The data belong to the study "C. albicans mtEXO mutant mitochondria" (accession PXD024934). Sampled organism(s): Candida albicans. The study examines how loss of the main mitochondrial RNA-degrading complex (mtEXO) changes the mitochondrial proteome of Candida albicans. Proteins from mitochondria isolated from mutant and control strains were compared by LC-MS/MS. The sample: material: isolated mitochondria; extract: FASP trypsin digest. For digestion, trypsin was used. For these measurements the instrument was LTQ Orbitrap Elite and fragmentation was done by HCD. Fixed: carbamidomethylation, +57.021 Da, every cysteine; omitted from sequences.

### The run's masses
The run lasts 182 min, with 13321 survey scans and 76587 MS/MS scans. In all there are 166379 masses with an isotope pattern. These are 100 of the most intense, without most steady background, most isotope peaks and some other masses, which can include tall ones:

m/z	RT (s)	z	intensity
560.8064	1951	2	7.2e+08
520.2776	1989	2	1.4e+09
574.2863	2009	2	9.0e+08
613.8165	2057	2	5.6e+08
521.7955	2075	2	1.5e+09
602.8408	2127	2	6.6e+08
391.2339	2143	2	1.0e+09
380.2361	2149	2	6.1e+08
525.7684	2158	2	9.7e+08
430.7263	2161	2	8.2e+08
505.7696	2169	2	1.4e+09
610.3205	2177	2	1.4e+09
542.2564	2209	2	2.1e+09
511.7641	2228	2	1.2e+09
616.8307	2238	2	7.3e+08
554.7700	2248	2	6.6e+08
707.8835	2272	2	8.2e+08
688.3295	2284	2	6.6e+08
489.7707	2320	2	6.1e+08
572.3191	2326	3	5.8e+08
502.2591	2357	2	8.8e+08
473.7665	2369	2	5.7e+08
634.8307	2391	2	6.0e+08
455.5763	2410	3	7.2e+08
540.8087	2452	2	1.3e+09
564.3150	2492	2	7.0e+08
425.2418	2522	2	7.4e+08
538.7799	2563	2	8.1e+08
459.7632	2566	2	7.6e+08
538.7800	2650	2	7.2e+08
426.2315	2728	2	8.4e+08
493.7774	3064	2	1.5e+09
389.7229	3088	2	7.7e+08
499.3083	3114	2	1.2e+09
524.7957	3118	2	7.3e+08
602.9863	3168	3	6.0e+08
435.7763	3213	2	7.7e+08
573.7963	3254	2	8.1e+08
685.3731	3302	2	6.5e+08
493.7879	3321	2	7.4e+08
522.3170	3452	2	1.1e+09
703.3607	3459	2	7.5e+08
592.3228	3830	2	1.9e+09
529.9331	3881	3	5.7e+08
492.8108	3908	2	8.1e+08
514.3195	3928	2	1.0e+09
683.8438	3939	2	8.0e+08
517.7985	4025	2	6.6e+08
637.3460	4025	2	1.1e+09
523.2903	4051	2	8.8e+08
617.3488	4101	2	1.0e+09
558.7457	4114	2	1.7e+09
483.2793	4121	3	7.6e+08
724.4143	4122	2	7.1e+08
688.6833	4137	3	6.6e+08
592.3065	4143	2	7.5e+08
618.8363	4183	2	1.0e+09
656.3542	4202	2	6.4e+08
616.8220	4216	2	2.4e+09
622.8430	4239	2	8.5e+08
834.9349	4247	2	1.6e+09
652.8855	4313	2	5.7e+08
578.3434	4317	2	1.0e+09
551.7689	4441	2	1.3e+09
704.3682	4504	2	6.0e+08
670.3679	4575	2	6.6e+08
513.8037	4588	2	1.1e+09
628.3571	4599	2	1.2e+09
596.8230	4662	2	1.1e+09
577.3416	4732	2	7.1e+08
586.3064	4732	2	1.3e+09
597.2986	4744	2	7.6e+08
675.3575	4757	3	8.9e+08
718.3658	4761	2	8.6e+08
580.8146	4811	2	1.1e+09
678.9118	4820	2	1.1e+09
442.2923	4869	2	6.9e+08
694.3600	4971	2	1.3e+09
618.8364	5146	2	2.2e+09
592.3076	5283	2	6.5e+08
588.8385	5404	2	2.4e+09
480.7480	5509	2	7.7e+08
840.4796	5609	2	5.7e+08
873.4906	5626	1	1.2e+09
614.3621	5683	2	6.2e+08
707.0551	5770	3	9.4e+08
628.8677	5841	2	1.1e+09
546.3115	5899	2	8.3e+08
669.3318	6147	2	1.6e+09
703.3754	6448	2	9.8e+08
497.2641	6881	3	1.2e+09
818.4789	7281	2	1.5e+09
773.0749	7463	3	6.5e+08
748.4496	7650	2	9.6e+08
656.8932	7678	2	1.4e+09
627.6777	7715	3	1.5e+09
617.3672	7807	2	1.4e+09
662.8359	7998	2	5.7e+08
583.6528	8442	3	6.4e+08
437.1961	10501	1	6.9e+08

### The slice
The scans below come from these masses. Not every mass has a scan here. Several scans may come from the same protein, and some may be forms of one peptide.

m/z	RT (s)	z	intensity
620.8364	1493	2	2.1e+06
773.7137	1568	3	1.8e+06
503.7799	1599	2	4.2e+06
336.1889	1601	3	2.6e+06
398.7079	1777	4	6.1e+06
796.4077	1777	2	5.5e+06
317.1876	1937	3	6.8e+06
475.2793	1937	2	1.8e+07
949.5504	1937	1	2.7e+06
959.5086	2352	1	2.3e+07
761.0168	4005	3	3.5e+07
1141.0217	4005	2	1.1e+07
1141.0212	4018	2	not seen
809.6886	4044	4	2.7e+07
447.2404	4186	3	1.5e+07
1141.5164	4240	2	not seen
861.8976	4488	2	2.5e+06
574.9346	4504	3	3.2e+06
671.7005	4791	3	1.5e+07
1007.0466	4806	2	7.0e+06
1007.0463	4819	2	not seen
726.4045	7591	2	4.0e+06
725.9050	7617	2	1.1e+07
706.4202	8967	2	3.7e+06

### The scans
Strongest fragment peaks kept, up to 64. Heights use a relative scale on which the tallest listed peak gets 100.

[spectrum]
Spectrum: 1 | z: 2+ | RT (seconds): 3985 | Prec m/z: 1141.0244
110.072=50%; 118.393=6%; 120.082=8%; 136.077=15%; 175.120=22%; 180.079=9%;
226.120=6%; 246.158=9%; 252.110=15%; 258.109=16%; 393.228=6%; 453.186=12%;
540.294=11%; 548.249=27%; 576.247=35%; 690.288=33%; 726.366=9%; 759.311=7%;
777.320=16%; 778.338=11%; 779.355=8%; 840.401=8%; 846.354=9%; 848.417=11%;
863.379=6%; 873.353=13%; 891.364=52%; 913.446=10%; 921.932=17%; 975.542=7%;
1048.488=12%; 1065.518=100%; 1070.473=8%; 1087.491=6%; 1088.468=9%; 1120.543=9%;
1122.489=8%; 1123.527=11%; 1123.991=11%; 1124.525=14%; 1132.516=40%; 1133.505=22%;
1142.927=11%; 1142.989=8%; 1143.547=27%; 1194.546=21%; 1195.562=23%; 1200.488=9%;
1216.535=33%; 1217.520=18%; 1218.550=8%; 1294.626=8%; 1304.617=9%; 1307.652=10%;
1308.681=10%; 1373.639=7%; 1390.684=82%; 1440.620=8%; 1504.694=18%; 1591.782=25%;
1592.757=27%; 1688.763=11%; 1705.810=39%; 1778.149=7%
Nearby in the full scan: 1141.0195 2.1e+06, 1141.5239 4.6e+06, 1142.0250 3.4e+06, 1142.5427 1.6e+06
Putative peptide: SSTYHNSNPVEPQNGEFFAR
Assignment confidence: near certain, 99%
Peak labels: imm H 110.072; imm F 120.082; imm Y 136.077; y1 175.120; internal PQ 226.120; y2 246.158; internal HN 252.110; b3-H2O 258.109; y3 393.228; internal HNSN 453.186; y4 540.294; a5 548.249; b5 576.247; b6 690.288; y6 726.366; b7-H2O 759.311; b7 777.320; b14²⁺ 778.338; y7 840.401; b8-H2O 873.353; b8 891.364; y16²⁺ 921.932; y9-NH3 1048.488; y9 1065.518; b10-NH3 1070.473; b10 1087.491; precursor-NH3²⁺ 1132.516; y10 1194.546; b11 1216.535; y12-NH3 1373.639; y12 1390.684; y13 1504.694; y14 1591.782; y15-NH3 1688.763; y15 1705.810

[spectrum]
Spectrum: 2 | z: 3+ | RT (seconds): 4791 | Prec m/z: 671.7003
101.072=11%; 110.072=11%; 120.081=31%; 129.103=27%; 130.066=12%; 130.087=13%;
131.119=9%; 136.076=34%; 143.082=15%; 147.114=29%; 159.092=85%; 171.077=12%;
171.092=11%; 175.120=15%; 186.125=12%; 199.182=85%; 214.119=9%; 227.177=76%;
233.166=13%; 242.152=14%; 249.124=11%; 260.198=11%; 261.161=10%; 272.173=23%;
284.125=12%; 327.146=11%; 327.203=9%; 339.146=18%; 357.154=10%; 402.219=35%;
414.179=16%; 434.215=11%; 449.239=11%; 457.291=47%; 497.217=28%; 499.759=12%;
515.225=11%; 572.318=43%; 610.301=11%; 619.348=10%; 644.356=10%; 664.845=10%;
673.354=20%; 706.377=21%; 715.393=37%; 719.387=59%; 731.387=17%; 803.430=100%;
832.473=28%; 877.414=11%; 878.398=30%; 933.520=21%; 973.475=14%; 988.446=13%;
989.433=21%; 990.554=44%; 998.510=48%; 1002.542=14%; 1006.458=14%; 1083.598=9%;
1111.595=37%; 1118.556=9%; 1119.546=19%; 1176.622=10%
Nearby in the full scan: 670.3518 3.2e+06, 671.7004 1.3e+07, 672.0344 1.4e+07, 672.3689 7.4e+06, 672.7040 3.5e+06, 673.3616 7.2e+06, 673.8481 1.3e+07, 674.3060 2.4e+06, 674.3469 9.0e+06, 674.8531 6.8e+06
Putative peptide: AAGPHPLAPEGLVPSGLNSTK
Assignment confidence: near certain, 99%
Peak labels: imm H 110.072; y1-H2O 129.103; y1-NH3 130.087; b2 143.082; y1 147.114; internal PEG 284.125; y8²⁺ 402.219; b5 434.215; y4 449.239; b11²⁺ 499.759; y6 619.348; b7 644.356; y7 706.377; b8 715.393; y8 803.430; b11 998.510; a12 1083.598; b12 1111.595

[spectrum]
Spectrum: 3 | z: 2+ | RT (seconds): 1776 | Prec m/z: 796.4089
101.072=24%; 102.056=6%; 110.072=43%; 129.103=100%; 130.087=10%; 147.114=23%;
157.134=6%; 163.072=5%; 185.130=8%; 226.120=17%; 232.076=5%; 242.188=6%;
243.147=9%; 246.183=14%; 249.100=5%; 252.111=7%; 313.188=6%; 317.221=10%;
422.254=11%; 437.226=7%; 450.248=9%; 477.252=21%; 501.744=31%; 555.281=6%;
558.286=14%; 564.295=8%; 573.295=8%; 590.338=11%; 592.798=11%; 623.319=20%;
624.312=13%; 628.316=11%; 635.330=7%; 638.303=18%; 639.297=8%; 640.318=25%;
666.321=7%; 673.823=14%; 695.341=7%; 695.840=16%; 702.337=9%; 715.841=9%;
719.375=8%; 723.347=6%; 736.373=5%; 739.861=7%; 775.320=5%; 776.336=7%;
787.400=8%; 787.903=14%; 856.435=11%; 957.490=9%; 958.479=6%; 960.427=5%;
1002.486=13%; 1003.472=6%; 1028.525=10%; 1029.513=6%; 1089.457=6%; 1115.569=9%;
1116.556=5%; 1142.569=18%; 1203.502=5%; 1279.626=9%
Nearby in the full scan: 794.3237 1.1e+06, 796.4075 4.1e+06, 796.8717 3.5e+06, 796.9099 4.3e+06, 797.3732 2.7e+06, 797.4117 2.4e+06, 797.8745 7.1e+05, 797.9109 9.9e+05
Putative peptide: LAQHNATHEICAVK
Assignment confidence: near certain, 99%
Peak labels: imm Q 101.072; imm E 102.056; imm H 110.072; y1-H2O 129.103; y1-NH3 130.087; y1 147.114; a2 157.134; b2 185.130; internal CA 232.076; y2 246.183; internal HN 252.111; b3 313.188; y3 317.221; a4 422.254; b8²⁺ 437.226; b4 450.248; y4 477.252; b9²⁺ 501.744; b10²⁺ 558.286; b5 564.295; y5 590.338; b6 635.330; b11²⁺ 638.303; y11²⁺ 640.318; b12²⁺ 673.823; y12-H2O²⁺ 695.341; y12-NH3²⁺ 695.840; y6 719.375; b13²⁺ 723.347; b7 736.373; y13²⁺ 739.861; precursor-H2O²⁺ 787.400; precursor-NH3²⁺ 787.903; y7 856.435; y8 957.490; b9 1002.486; y9 1028.525; b10 1115.569; y10 1142.569; y11 1279.626
Another precursor seems to contribute: SDIKEEEEENKVSG, charge 2, m/z 796.87; its peaks: y2 163.072; b5 573.295; b6 702.337; b8 960.427; b9 1089.457; b10 1203.502

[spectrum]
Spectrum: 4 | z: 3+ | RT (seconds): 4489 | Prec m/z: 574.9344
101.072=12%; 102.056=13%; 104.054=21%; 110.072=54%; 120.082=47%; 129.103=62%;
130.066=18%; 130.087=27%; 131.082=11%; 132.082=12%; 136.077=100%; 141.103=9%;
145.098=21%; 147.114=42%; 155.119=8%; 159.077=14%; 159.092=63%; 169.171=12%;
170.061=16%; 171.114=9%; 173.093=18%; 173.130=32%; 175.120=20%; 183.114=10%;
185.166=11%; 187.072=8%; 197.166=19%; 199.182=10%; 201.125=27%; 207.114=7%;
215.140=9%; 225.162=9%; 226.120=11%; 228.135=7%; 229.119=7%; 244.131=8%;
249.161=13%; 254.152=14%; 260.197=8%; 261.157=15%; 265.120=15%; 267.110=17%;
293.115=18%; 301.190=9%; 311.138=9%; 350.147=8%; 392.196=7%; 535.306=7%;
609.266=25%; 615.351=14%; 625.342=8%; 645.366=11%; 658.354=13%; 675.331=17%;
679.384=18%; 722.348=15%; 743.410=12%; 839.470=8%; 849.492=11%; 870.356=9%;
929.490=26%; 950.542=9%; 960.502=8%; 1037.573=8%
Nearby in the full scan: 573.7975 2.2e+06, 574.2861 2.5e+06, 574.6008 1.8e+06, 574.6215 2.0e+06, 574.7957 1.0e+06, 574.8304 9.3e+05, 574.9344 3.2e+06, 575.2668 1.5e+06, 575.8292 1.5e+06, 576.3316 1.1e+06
Putative peptide: ASLYEVCSHPWMNK picked at isotope +1
Assignment confidence: likely, 75%
Peak labels: imm E 102.056; imm M 104.054; imm H 110.072; y1-H2O 129.103; y1-NH3 130.087; y2²⁺ 131.082; imm Y 136.077; y1 147.114; b2 159.077; imm W 159.092; y2-NH3 244.131; b3-H2O 254.152; y2 261.157; y3 392.196; y5 675.331

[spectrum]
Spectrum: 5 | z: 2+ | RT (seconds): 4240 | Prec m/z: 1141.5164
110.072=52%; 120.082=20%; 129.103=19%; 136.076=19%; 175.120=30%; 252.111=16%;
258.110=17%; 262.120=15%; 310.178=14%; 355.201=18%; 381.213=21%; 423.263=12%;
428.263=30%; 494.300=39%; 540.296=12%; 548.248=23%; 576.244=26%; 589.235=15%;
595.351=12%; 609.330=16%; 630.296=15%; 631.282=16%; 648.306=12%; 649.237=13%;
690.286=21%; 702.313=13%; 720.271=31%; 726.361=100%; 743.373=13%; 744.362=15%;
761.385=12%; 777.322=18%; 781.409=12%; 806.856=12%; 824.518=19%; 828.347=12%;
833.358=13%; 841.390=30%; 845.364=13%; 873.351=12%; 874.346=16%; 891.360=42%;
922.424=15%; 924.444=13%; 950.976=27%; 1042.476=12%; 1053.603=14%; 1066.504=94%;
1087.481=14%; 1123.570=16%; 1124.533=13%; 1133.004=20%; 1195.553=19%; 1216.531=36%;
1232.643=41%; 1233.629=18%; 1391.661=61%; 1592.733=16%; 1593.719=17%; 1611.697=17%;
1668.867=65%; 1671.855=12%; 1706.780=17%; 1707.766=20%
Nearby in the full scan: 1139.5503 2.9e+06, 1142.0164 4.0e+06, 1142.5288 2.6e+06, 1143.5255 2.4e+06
Against scan 1, the neutral mass is about 0.98 Da heavier. The peaks in common include that scan's b6, b7, b8, b10, b11, y1, y4 and y6. Moved by the same mass: that scan's y7 to 841.390, y9 to 1066.504, y10 to 1195.553, y12 to 1391.661, y14 to 1592.733.
Putative peptide: SSTYHNSNPVEPQN(+0.98)GEFFAR
Assignment confidence: near certain, 99%
Peak labels: imm H 110.072; imm F 120.082; imm Y 136.076; y1 175.120; internal HN 252.111; b3-H2O 258.110; y4 540.296; a5 548.248; b5 576.244; b6 690.286; y6 726.361; y13-H2O²⁺ 744.362; b7 777.322; y7 841.390; b8-H2O 873.351; b8-NH3 874.346; b8 891.360; y16²⁺ 922.424; y9 1066.504; b10 1087.481; precursor-NH3²⁺ 1133.004; y10 1195.553; b11 1216.531; y12 1391.661; y14 1592.733; y15 1706.780

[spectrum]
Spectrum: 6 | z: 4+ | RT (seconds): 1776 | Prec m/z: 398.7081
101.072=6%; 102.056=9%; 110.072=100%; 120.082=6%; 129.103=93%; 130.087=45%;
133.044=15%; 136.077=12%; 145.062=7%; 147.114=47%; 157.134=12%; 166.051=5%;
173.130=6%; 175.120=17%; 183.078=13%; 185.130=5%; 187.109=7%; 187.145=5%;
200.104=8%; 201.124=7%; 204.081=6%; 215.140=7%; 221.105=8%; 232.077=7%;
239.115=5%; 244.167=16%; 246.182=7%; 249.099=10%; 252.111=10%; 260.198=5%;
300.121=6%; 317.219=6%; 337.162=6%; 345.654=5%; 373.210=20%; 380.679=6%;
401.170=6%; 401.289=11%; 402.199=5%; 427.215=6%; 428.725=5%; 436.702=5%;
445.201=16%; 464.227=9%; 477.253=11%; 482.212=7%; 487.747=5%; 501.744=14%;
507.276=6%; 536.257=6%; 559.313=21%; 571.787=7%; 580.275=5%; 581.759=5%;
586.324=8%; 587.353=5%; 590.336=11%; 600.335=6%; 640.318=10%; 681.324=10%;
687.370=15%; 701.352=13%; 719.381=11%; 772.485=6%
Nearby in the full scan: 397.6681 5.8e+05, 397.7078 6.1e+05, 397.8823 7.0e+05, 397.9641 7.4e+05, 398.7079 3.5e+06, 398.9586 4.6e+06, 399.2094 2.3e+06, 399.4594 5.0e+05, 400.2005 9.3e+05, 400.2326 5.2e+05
Same neutral mass as scan 3, at another charge and at about the same time. Recurring here: scan 3's b9²⁺, y1, y2, y3, y4, y5, y6 and y11²⁺.
Putative peptide: LAQHNATHEICAVK
Assignment confidence: near certain, 99%
Peak labels: imm Q 101.072; imm E 102.056; imm H 110.072; y1-H2O 129.103; y1-NH3 130.087; imm C(cam) 133.044; y1 147.114; a2 157.134; b2 185.130; y2 246.182; y3 317.219; internal AQH 337.162; y11³⁺ 427.215; y7²⁺ 428.725; y4 477.253; b9²⁺ 501.744; y10²⁺ 571.787; y5 590.336; y11²⁺ 640.318; y6 719.381

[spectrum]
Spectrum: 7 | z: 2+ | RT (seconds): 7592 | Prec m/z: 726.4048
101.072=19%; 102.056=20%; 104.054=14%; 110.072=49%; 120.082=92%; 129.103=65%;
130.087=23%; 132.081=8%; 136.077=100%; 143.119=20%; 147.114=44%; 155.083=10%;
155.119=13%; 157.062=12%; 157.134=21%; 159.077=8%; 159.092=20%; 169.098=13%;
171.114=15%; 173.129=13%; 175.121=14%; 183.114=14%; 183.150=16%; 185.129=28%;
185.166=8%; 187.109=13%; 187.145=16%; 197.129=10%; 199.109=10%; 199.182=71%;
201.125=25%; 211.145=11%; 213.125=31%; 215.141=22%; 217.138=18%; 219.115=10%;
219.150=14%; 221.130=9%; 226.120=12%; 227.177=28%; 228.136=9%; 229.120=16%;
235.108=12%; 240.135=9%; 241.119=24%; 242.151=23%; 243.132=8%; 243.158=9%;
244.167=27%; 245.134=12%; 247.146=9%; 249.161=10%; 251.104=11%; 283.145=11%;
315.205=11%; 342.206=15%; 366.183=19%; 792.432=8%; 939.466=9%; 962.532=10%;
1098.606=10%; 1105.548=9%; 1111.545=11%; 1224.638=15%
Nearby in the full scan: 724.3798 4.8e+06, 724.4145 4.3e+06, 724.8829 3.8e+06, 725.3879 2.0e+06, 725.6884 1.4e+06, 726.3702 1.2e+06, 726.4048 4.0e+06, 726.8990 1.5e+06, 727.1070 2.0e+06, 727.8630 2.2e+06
Putative peptide: IIDFGLSNLYAPK picked at isotope +1
Assignment confidence: near certain, 99%
Peak labels: imm F 120.082; y1-H2O 129.103; y1-NH3 130.087; imm Y 136.077; y1 147.114; a2 199.182; b2 227.177; y2 244.167; y3 315.205; b3 342.206; y7 792.432; y9 962.532; y11 1224.638

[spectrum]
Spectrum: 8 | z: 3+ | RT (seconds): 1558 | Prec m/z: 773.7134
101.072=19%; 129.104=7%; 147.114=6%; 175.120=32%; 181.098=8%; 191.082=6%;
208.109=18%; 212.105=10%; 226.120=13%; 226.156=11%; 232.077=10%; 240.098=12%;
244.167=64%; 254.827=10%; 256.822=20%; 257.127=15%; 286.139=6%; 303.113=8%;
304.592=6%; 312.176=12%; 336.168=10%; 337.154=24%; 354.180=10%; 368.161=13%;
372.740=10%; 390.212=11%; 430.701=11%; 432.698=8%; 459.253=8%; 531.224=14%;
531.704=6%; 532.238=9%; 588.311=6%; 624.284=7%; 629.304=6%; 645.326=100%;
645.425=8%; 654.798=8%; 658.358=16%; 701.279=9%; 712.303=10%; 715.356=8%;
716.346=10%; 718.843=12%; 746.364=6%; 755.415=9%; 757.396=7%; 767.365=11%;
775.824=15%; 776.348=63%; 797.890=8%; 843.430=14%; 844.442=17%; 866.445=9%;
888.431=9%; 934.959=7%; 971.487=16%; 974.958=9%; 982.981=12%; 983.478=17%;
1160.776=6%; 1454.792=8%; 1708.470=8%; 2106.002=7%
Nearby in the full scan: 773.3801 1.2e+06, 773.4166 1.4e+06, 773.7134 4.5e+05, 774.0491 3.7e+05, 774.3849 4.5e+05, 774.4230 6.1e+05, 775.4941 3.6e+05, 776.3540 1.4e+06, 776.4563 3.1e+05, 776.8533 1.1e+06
Putative peptide: QPQPQQQQQQQQQQQFHR picked at isotope +1
Assignment confidence: likely, 80%
Peak labels: a1 101.072; y1 175.120; b2-H2O 208.109; b2 226.120; y2 312.176; b3-H2O 336.168; b3-NH3 337.154; b3 354.180; y3 459.253; y12-NH3²⁺ 797.890; y6 843.430; y7 971.487; y15²⁺ 982.981; y15²⁺+i 983.478

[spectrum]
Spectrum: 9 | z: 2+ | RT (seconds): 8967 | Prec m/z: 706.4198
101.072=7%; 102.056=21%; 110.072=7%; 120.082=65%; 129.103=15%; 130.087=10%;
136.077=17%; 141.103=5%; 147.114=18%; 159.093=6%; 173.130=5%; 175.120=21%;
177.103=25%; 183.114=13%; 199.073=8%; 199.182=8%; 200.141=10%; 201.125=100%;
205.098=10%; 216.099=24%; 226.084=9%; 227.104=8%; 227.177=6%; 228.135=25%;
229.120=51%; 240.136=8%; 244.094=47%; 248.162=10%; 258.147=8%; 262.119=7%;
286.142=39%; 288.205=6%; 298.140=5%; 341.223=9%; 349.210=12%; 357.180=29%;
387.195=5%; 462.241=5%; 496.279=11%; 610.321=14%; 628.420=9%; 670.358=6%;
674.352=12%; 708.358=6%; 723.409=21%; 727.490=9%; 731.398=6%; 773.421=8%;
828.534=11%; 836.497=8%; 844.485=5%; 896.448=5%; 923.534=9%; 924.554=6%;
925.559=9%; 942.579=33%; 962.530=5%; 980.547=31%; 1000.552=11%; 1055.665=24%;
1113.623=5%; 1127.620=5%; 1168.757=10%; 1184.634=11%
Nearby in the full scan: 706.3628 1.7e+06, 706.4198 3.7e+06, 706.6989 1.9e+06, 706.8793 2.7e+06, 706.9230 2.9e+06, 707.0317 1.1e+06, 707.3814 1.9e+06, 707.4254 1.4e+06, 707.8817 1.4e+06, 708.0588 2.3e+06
Putative peptide: NELLNTVNLILR
Assignment confidence: near certain, 99%
Peak labels: imm E 102.056; y1 175.120; a2 216.099; b2-H2O 226.084; b2 244.094; y2 288.205; internal LLN 341.223; b3 357.180; y5 628.420; y6 727.490; y7 828.534; y8-NH3 925.559; y8 942.579; y9 1055.665; y10 1168.757
Another precursor seems to contribute: DLGFGSILNFTTK, charge 2, m/z 706.88; its peaks: y1 147.114; b2 229.120; y2 248.162; b3 286.142; y3 349.210; y4 496.279; y5 610.321; y6 723.409; y7 836.497; y9 980.547; y10 1127.620; y11 1184.634

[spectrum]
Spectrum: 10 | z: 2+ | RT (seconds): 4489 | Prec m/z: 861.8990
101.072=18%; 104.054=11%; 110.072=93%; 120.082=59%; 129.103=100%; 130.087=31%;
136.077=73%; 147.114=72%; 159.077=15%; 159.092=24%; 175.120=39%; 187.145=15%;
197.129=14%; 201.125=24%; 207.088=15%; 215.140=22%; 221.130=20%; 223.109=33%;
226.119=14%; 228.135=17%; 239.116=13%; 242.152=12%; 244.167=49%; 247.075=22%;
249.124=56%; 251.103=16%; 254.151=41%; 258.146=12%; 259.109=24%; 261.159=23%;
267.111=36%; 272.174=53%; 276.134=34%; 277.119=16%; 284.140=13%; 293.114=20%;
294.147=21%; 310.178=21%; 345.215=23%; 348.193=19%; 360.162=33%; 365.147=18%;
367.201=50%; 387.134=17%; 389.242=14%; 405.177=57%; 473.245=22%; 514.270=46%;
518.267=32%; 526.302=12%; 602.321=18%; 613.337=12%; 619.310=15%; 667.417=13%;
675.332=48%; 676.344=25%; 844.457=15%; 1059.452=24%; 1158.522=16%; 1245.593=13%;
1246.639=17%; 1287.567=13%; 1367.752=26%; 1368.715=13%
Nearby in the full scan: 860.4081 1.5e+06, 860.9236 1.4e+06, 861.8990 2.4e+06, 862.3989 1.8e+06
Putative peptide: ASLYEVCSHPWMNK picked at isotope +1
Assignment confidence: near certain, 99%
Peak labels: imm M 104.054; imm H 110.072; y1-H2O 129.103; y1-NH3 130.087; imm Y 136.077; y1 147.114; b2 159.077; imm W 159.092; a3 244.167; b3-H2O 254.151; y2 261.159; y5 675.332; y8 1059.452; y9 1158.522; y10 1287.567

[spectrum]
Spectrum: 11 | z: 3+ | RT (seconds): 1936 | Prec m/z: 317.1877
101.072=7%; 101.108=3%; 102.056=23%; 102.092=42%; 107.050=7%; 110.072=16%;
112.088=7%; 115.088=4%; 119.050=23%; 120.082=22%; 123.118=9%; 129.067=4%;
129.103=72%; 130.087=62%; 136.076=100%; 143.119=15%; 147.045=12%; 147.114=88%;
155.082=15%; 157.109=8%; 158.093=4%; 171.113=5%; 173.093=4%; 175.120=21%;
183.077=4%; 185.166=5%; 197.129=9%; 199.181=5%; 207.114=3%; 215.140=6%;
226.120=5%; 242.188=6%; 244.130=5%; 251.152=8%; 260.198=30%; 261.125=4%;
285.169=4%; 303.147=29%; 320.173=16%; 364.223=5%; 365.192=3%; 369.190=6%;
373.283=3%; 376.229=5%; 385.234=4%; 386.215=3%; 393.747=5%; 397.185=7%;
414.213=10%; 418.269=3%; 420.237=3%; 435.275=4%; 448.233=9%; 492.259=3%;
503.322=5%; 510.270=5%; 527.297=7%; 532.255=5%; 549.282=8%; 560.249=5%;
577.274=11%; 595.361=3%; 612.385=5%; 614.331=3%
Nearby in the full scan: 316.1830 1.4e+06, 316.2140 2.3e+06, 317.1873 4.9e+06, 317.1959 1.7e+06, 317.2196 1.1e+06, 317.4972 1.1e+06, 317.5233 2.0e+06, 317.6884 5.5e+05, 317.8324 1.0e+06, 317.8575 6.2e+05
Putative peptide: RYQELLK
Assignment confidence: near certain, 99%
Peak labels: imm Q 101.072; imm K 101.108; imm E 102.056; imm R-NH3 112.088; y1-H2O 129.103; y1-NH3 130.087; imm Y 136.076; y1 147.114; y2-H2O 242.188; y2 260.198; b2-NH3 303.147; b2 320.173; y3 373.283; a3 420.237; b3 448.233; a4 549.282; b4-NH3 560.249; b4 577.274

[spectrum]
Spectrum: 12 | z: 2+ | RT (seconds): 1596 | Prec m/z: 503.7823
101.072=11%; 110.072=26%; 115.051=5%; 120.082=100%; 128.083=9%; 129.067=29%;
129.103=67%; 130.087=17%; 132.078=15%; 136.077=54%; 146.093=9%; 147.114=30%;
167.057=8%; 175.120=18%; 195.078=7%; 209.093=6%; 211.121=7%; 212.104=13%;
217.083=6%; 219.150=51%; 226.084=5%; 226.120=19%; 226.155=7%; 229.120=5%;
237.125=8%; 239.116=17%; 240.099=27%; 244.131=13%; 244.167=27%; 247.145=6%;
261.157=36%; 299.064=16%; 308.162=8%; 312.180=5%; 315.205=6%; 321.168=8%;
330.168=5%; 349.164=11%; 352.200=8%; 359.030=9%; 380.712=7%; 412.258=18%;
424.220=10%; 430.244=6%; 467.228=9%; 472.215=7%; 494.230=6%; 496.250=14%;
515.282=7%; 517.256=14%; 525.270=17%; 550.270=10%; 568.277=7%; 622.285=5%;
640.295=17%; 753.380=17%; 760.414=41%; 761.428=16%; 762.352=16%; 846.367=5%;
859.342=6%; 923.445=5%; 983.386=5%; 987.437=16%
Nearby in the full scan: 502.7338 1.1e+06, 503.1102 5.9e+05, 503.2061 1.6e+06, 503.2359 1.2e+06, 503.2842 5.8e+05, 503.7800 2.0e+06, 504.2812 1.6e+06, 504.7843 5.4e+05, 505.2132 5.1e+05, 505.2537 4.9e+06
Putative peptide: FVGGPHPAPK
Assignment confidence: near certain, 99%
Peak labels: imm H 110.072; imm F 120.082; y1-H2O 129.103; y1-NH3 130.087; y1 147.114; internal GGP 212.104; a2 219.150; y2-H2O 226.155; y2 244.167; b2 247.145; y3 315.205; internal GGPH 349.164; y7²⁺ 352.200; y8²⁺ 380.712; y4 412.258; y9²⁺ 430.244; y8 760.414

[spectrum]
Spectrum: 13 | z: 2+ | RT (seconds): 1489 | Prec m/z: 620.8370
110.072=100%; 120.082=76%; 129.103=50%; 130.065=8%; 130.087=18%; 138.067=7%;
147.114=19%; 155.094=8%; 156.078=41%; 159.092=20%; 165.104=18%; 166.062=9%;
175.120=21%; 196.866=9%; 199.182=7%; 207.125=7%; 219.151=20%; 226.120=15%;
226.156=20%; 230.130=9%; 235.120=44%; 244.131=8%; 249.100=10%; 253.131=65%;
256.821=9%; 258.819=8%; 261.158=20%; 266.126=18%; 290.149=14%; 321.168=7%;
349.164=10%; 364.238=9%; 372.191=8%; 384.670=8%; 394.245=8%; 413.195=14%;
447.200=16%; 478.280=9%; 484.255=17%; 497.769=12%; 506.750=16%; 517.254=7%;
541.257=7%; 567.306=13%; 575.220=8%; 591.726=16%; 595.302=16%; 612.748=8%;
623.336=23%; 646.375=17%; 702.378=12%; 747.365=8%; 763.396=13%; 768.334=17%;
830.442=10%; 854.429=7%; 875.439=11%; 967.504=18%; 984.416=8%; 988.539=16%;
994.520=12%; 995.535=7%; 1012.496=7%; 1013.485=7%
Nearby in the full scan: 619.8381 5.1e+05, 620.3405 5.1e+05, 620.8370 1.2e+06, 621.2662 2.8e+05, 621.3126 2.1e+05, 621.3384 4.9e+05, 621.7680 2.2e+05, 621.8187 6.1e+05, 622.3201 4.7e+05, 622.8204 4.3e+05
Compared with scan 12, the neutral mass is about 234.11 Da heavier. Moved by the same mass, divided by the ion's charge: scan 12's y2 to 478.280 (y4 here), y4 to 646.375 (y6 here), y8 to 994.520 (y10 here), y8²⁺ to 497.769 (y10²⁺ here).
Putative peptide: FVGGPHPAPKPH
Assignment confidence: likely, 65%
Peak labels: imm H 110.072; imm F 120.082; y1-H2O 138.067; y1 156.078; a2 219.151; y2-H2O 235.120; y2 253.131; internal GGPH 349.164; internal PAPK 394.245; y4 478.280; y10²⁺ 497.769; a6 567.306; b6 595.302; y6 646.375; b8 763.396; b10 988.539; y10 994.520

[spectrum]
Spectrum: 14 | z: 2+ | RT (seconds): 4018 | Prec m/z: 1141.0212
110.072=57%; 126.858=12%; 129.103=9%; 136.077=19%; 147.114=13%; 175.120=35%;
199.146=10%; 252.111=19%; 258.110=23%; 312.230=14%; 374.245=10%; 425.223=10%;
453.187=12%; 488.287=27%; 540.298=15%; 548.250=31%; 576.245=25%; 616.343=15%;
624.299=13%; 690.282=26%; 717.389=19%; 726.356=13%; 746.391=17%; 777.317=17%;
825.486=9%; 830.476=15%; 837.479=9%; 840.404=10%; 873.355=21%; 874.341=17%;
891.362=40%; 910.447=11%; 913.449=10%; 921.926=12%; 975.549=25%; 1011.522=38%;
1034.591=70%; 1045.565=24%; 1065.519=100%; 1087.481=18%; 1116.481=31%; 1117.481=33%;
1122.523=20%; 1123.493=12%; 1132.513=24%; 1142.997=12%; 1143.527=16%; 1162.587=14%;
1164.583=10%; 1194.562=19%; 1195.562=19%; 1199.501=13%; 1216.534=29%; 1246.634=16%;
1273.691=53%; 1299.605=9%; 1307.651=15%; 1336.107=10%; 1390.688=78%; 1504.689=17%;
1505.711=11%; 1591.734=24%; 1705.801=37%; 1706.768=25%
Same precursor as scan 1. Recurring here: that scan's y4, y6, y7, y9, y10, y12, y15 and y16²⁺.
Putative peptide: SSTYHNSNPVEPQNGEFFAR
Assignment confidence: near certain, 99%
Peak labels: imm H 110.072; imm Y 136.077; y1 175.120; internal HN 252.111; b3-H2O 258.110; internal HNSN 453.187; y4 540.298; a5 548.250; b5 576.245; b6 690.282; y6 726.356; b7 777.317; y7 840.404; b8-H2O 873.355; b8-NH3 874.341; b8 891.362; y16²⁺ 921.926; y9 1065.519; b10 1087.481; precursor-NH3²⁺ 1132.513; y10 1194.562; y10+i 1195.562; b11-NH3 1199.501; b11 1216.534; y12 1390.688; y14 1591.734; y15 1705.801

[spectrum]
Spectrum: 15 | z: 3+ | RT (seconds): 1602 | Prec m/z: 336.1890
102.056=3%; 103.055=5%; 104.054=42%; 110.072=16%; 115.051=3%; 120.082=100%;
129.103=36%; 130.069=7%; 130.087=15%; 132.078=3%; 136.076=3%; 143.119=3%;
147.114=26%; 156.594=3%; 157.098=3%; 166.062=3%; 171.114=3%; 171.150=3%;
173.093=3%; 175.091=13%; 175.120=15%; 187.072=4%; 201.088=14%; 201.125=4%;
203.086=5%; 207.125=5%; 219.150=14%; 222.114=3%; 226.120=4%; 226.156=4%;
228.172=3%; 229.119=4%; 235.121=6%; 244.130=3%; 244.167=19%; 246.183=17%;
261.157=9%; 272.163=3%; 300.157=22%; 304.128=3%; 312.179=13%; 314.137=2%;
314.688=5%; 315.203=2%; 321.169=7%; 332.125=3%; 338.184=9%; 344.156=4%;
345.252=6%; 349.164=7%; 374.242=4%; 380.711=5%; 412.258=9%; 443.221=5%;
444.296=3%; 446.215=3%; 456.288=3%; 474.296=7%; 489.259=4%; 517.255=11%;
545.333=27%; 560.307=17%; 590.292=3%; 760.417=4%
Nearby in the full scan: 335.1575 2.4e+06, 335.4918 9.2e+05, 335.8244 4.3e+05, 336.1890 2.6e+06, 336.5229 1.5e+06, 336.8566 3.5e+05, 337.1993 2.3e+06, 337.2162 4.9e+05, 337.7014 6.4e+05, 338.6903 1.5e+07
The same neutral mass as scan 12, at another charge and at about the same time. The peaks in common include scan 12's y1, y2, y3, y4, y8 and y8²⁺.
Putative peptide: FVGGPHPAPK
Assignment confidence: near certain, 99%
Peak labels: imm H 110.072; imm F 120.082; y1-H2O 129.103; y1-NH3 130.087; y1 147.114; a2 219.150; y2-H2O 226.156; y2 244.167; y3 315.203; internal GGPH 349.164; y8²⁺ 380.711; y4 412.258; y8 760.417

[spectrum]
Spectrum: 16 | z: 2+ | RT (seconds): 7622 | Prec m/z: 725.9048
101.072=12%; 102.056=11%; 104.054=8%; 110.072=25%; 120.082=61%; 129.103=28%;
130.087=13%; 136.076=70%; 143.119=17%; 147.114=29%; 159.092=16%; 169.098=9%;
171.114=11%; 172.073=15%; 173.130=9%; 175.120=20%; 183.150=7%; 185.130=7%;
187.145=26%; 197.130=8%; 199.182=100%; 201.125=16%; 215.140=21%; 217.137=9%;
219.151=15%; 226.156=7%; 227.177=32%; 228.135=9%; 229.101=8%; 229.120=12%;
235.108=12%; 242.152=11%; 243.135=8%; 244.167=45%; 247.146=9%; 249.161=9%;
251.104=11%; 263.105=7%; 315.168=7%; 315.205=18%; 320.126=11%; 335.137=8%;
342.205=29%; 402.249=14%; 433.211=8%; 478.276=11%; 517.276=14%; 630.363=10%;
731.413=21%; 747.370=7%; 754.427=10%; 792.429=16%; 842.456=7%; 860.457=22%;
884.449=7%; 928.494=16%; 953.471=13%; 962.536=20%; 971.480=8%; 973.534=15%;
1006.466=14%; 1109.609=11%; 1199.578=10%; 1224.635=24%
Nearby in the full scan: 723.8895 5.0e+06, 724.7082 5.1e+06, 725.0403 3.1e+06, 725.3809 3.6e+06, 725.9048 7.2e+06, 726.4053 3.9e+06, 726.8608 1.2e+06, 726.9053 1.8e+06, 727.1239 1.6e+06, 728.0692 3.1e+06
Putative peptide: IIDFGLSNLYAPK
Assignment confidence: near certain, 99%
Peak labels: imm F 120.082; y1-H2O 129.103; y1-NH3 130.087; imm Y 136.076; internal GL-CO 143.119; y1 147.114; internal AP 169.098; internal GL 171.114; internal LS-CO 173.130; a2 199.182; internal LS 201.125; y2-H2O 226.156; b2 227.177; internal NL 228.135; internal ID 229.120; internal YA 235.108; y2 244.167; internal DF 263.105; internal LSN 315.168; y3 315.205; internal DFG 320.126; b3 342.205; internal IDFG 433.211; y7 792.429; b8 860.457; y9 962.536; b9 973.534; y10 1109.609; y11 1224.635

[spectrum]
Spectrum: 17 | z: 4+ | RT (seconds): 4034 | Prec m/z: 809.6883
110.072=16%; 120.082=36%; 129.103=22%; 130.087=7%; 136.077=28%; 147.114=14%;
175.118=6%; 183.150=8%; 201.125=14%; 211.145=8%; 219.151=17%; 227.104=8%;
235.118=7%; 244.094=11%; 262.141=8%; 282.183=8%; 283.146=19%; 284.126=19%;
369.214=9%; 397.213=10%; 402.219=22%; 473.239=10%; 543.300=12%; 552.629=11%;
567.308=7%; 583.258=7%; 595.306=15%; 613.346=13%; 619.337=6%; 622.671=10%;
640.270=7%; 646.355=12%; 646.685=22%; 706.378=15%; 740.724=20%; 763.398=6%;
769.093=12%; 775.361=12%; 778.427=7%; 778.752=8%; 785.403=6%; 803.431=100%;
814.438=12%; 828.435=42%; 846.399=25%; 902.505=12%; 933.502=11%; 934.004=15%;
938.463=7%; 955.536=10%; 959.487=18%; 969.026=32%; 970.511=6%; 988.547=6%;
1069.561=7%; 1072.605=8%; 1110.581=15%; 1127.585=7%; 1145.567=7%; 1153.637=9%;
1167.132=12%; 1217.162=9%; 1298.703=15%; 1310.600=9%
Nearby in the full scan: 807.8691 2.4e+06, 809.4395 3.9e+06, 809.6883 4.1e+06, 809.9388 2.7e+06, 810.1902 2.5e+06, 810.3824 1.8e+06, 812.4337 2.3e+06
Putative peptide: FVGGPHPAPKPHAAGPHPLAPEGLVPSGLNSTK picked at isotope +1
Assignment confidence: very likely, 90%
Peak labels: imm H 110.072; imm F 120.082; y1-H2O 129.103; y1-NH3 130.087; y1 147.114; internal PL-CO 183.150; internal PL 211.145; a2 219.151; internal PE 227.104; internal PLA 282.183; internal PEG 284.126; internal PEGL 397.213; y8²⁺ 402.219; b11²⁺ 543.300; b17³⁺ 552.629; a6 567.308; b6 595.306; internal PHPLAP 613.346; y6 619.337; b19³⁺ 622.671; b20³⁺ 646.355; b20³⁺+i 646.685; y7 706.378; b23³⁺ 740.724; b8 763.398; b24³⁺ 778.427; y8 803.431; b17²⁺ 828.435; y9 902.505; b19²⁺ 933.502; b19²⁺+i 934.004; b20²⁺ 969.026; b10 988.547; y11 1072.605; b23²⁺ 1110.581; b24²⁺ 1167.132; y13 1298.703

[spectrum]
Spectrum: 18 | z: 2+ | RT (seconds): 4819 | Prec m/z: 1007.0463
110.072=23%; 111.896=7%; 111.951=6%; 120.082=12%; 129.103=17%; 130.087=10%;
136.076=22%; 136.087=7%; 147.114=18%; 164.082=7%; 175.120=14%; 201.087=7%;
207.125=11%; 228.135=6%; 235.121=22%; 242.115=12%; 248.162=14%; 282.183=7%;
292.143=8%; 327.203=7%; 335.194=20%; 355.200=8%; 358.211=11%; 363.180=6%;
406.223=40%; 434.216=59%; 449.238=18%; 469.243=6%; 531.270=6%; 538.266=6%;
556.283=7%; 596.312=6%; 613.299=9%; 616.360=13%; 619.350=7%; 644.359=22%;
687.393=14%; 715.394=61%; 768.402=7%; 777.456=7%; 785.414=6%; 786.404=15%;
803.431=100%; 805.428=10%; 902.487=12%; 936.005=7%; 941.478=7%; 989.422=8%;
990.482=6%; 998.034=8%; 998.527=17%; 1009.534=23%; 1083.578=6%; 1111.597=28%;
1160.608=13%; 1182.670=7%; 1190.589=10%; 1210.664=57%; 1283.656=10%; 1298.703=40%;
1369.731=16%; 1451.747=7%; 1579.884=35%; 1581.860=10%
The same neutral mass as scan 2, at another charge and at about the same time. Recurring here: that scan's b5, b7, b8, b12, y1, y4, y6 and y8.
Putative peptide: AAGPHPLAPEGLVPSGLNSTK
Assignment confidence: near certain, 99%
Peak labels: imm H 110.072; y1-H2O 129.103; y1-NH3 130.087; y1 147.114; internal PH-CO 207.125; internal LN 228.135; internal PH 235.121; internal PSG 242.115; y2 248.162; internal PLA 282.183; internal GPH 292.143; y3 335.194; internal PSGL 355.200; internal AGPH 363.180; a5 406.223; b5 434.216; y4 449.238; internal PSGLN 469.243; b6 531.270; a7 616.360; y6 619.350; b7 644.359; a8 687.393; b8 715.394; y8-H2O 785.414; y8-NH3 786.404; y8 803.431; y9 902.487; y19²⁺ 936.005; b10 941.478; precursor-H2O²⁺ 998.034; precursor-NH3²⁺ 998.527; b12 1111.597; a13 1182.670; b13 1210.664; y13 1298.703; y14 1369.731; y16 1579.884

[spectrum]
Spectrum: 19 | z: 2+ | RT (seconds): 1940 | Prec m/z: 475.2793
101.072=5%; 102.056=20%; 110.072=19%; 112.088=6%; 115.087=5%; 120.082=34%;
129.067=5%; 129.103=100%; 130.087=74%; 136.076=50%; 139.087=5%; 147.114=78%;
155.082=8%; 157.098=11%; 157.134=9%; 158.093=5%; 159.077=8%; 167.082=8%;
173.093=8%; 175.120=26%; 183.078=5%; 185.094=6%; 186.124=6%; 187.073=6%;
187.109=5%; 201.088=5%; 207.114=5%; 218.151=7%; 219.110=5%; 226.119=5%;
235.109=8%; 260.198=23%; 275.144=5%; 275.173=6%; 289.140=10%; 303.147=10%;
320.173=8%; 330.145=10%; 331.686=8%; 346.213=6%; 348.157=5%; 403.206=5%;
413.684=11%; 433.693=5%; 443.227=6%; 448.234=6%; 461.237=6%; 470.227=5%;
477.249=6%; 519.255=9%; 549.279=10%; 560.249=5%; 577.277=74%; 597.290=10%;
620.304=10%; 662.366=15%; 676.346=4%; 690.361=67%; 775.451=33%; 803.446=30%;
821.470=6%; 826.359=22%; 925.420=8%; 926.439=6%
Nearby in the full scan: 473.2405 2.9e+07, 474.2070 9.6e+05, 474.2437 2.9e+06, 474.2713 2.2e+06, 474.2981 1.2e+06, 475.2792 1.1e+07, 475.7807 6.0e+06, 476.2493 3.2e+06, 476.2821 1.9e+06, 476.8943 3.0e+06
The same neutral mass as scan 11, in a different charge state and at about the same time. Shared peaks include that scan's b2, b3, b4, y1 and y2.
Putative peptide: RYQELLK
Assignment confidence: very likely, 95%
Peak labels: imm Q 101.072; imm E 102.056; imm R-NH3 112.088; y1-H2O 129.103; y1-NH3 130.087; imm Y 136.076; y1 147.114; y2 260.198; b4²⁺ 289.140; b2-NH3 303.147; b2 320.173; b3 448.234; a4 549.279; b4-NH3 560.249; b4 577.277; a5 662.366; b5 690.361; a6 775.451; b6 803.446

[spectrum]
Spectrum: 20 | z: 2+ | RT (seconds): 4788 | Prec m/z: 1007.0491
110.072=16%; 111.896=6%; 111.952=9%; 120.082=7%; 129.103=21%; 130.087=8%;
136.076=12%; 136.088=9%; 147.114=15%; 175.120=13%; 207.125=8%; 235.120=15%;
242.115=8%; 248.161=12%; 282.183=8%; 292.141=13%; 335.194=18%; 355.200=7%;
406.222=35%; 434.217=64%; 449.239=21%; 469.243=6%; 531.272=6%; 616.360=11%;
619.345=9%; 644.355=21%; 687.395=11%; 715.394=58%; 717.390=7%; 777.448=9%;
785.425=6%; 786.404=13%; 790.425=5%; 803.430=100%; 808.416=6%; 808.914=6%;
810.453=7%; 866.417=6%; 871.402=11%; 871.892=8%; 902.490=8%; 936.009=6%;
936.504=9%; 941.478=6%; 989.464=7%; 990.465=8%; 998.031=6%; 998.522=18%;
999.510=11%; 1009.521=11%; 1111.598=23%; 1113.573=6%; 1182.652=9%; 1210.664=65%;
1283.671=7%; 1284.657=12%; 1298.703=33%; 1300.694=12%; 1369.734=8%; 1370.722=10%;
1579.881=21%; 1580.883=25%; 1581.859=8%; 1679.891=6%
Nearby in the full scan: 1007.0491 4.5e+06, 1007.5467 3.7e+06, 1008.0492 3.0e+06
Same neutral mass as scan 2, in a different charge state and at about the same time. The peaks in common include scan 2's b7, b8, b11, b12, y1, y4, y6 and y8.
Putative peptide: AAGPHPLAPEGLVPSGLNSTK
Assignment confidence: near certain, 99%
Peak labels: imm H 110.072; y1-H2O 129.103; y1-NH3 130.087; y1 147.114; internal PH-CO 207.125; internal PH 235.120; internal PSG 242.115; y2 248.161; internal PLA 282.183; internal GPH 292.141; y3 335.194; internal PSGL 355.200; a5 406.222; b5 434.217; y4 449.239; internal PSGLN 469.243; b6 531.272; a7 616.360; y6 619.345; b7 644.355; a8 687.395; b8 715.394; b16-H2O²⁺ 717.390; y8-H2O 785.425; y8-NH3 786.404; y8 803.430; y9 902.490; y19²⁺ 936.009; y19²⁺+i 936.504; precursor-H2O²⁺ 998.031; b11 998.522; b12 1111.598; b13 1210.664; y13 1298.703; y14 1369.734; y16 1579.881; y16+i 1580.883

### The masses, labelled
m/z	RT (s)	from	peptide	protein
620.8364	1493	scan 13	FVGGPHPAPKPH (uncertain)	Mitochondrial 37S ribosomal protein YMR31 (A0A1D8PND4), if the peptide is right
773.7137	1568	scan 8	QPQPQQQQQQQQQQQFHR picked at isotope +1 (uncertain)	KIN2, if the peptide is right
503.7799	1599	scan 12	FVGGPHPAPK	Mitochondrial 37S ribosomal protein YMR31 (A0A1D8PND4)
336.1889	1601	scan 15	FVGGPHPAPK	Mitochondrial 37S ribosomal protein YMR31 (A0A1D8PND4)
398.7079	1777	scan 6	LAQHNATHEICAVK	KIN2
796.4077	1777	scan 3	LAQHNATHEICAVK	KIN2
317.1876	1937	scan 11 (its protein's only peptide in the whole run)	RYQELLK	Uncharacterized protein (A0A1D8PNR0) (rests on one peptide)
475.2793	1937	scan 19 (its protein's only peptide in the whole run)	RYQELLK	Uncharacterized protein (A0A1D8PNR0) (rests on one peptide)
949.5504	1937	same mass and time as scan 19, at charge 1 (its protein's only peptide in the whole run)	RYQELLK	Uncharacterized protein (A0A1D8PNR0) (rests on one peptide)
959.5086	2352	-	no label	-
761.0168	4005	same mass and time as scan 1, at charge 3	SSTYHNSNPVEPQNGEFFAR	Mitochondrial 37S ribosomal protein YMR31 (A0A1D8PND4)
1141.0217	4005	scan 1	SSTYHNSNPVEPQNGEFFAR	Mitochondrial 37S ribosomal protein YMR31 (A0A1D8PND4)
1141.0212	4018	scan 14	SSTYHNSNPVEPQNGEFFAR	Mitochondrial 37S ribosomal protein YMR31 (A0A1D8PND4)
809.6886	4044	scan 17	FVGGPHPAPKPHAAGPHPLAPEGLVPSGLNSTK picked at isotope +1	Mitochondrial 37S ribosomal protein YMR31 (A0A1D8PND4)
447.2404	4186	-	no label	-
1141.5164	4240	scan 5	SSTYHNSNPVEPQN(+0.98)GEFFAR	Mitochondrial 37S ribosomal protein YMR31 (A0A1D8PND4)
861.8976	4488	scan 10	ASLYEVCSHPWMNK picked at isotope +1	KIN2
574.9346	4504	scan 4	ASLYEVCSHPWMNK picked at isotope +1 (uncertain)	KIN2, if the peptide is right
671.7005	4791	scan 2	AAGPHPLAPEGLVPSGLNSTK	Mitochondrial 37S ribosomal protein YMR31 (A0A1D8PND4)
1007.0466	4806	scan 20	AAGPHPLAPEGLVPSGLNSTK	Mitochondrial 37S ribosomal protein YMR31 (A0A1D8PND4)
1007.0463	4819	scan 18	AAGPHPLAPEGLVPSGLNSTK	Mitochondrial 37S ribosomal protein YMR31 (A0A1D8PND4)
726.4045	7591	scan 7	IIDFGLSNLYAPK picked at isotope +1	KIN2
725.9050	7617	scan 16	IIDFGLSNLYAPK	KIN2
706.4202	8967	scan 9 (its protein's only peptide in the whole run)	NELLNTVNLILR	GIM5 (rests on one peptide)

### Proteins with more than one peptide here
- Scans 1, 2, 5, 12, 14, 15, 17, 18 and 20: 4 peptides of Mitochondrial 37S ribosomal protein YMR31 (CAALFM_C502190CA, A0A1D8PND4). These scans cover residues 16-68 of its 97 residues. Scan 13 may belong here too.
- Scans 3, 6, 7, 10 and 16: 3 peptides of non-specific serine/threonine protein kinase (KIN2, A0A1D8PRN8). These scans cover residues 183-196, 332-344 and 434-447 of its 1212 residues. Scans 4 and 8 may belong here too.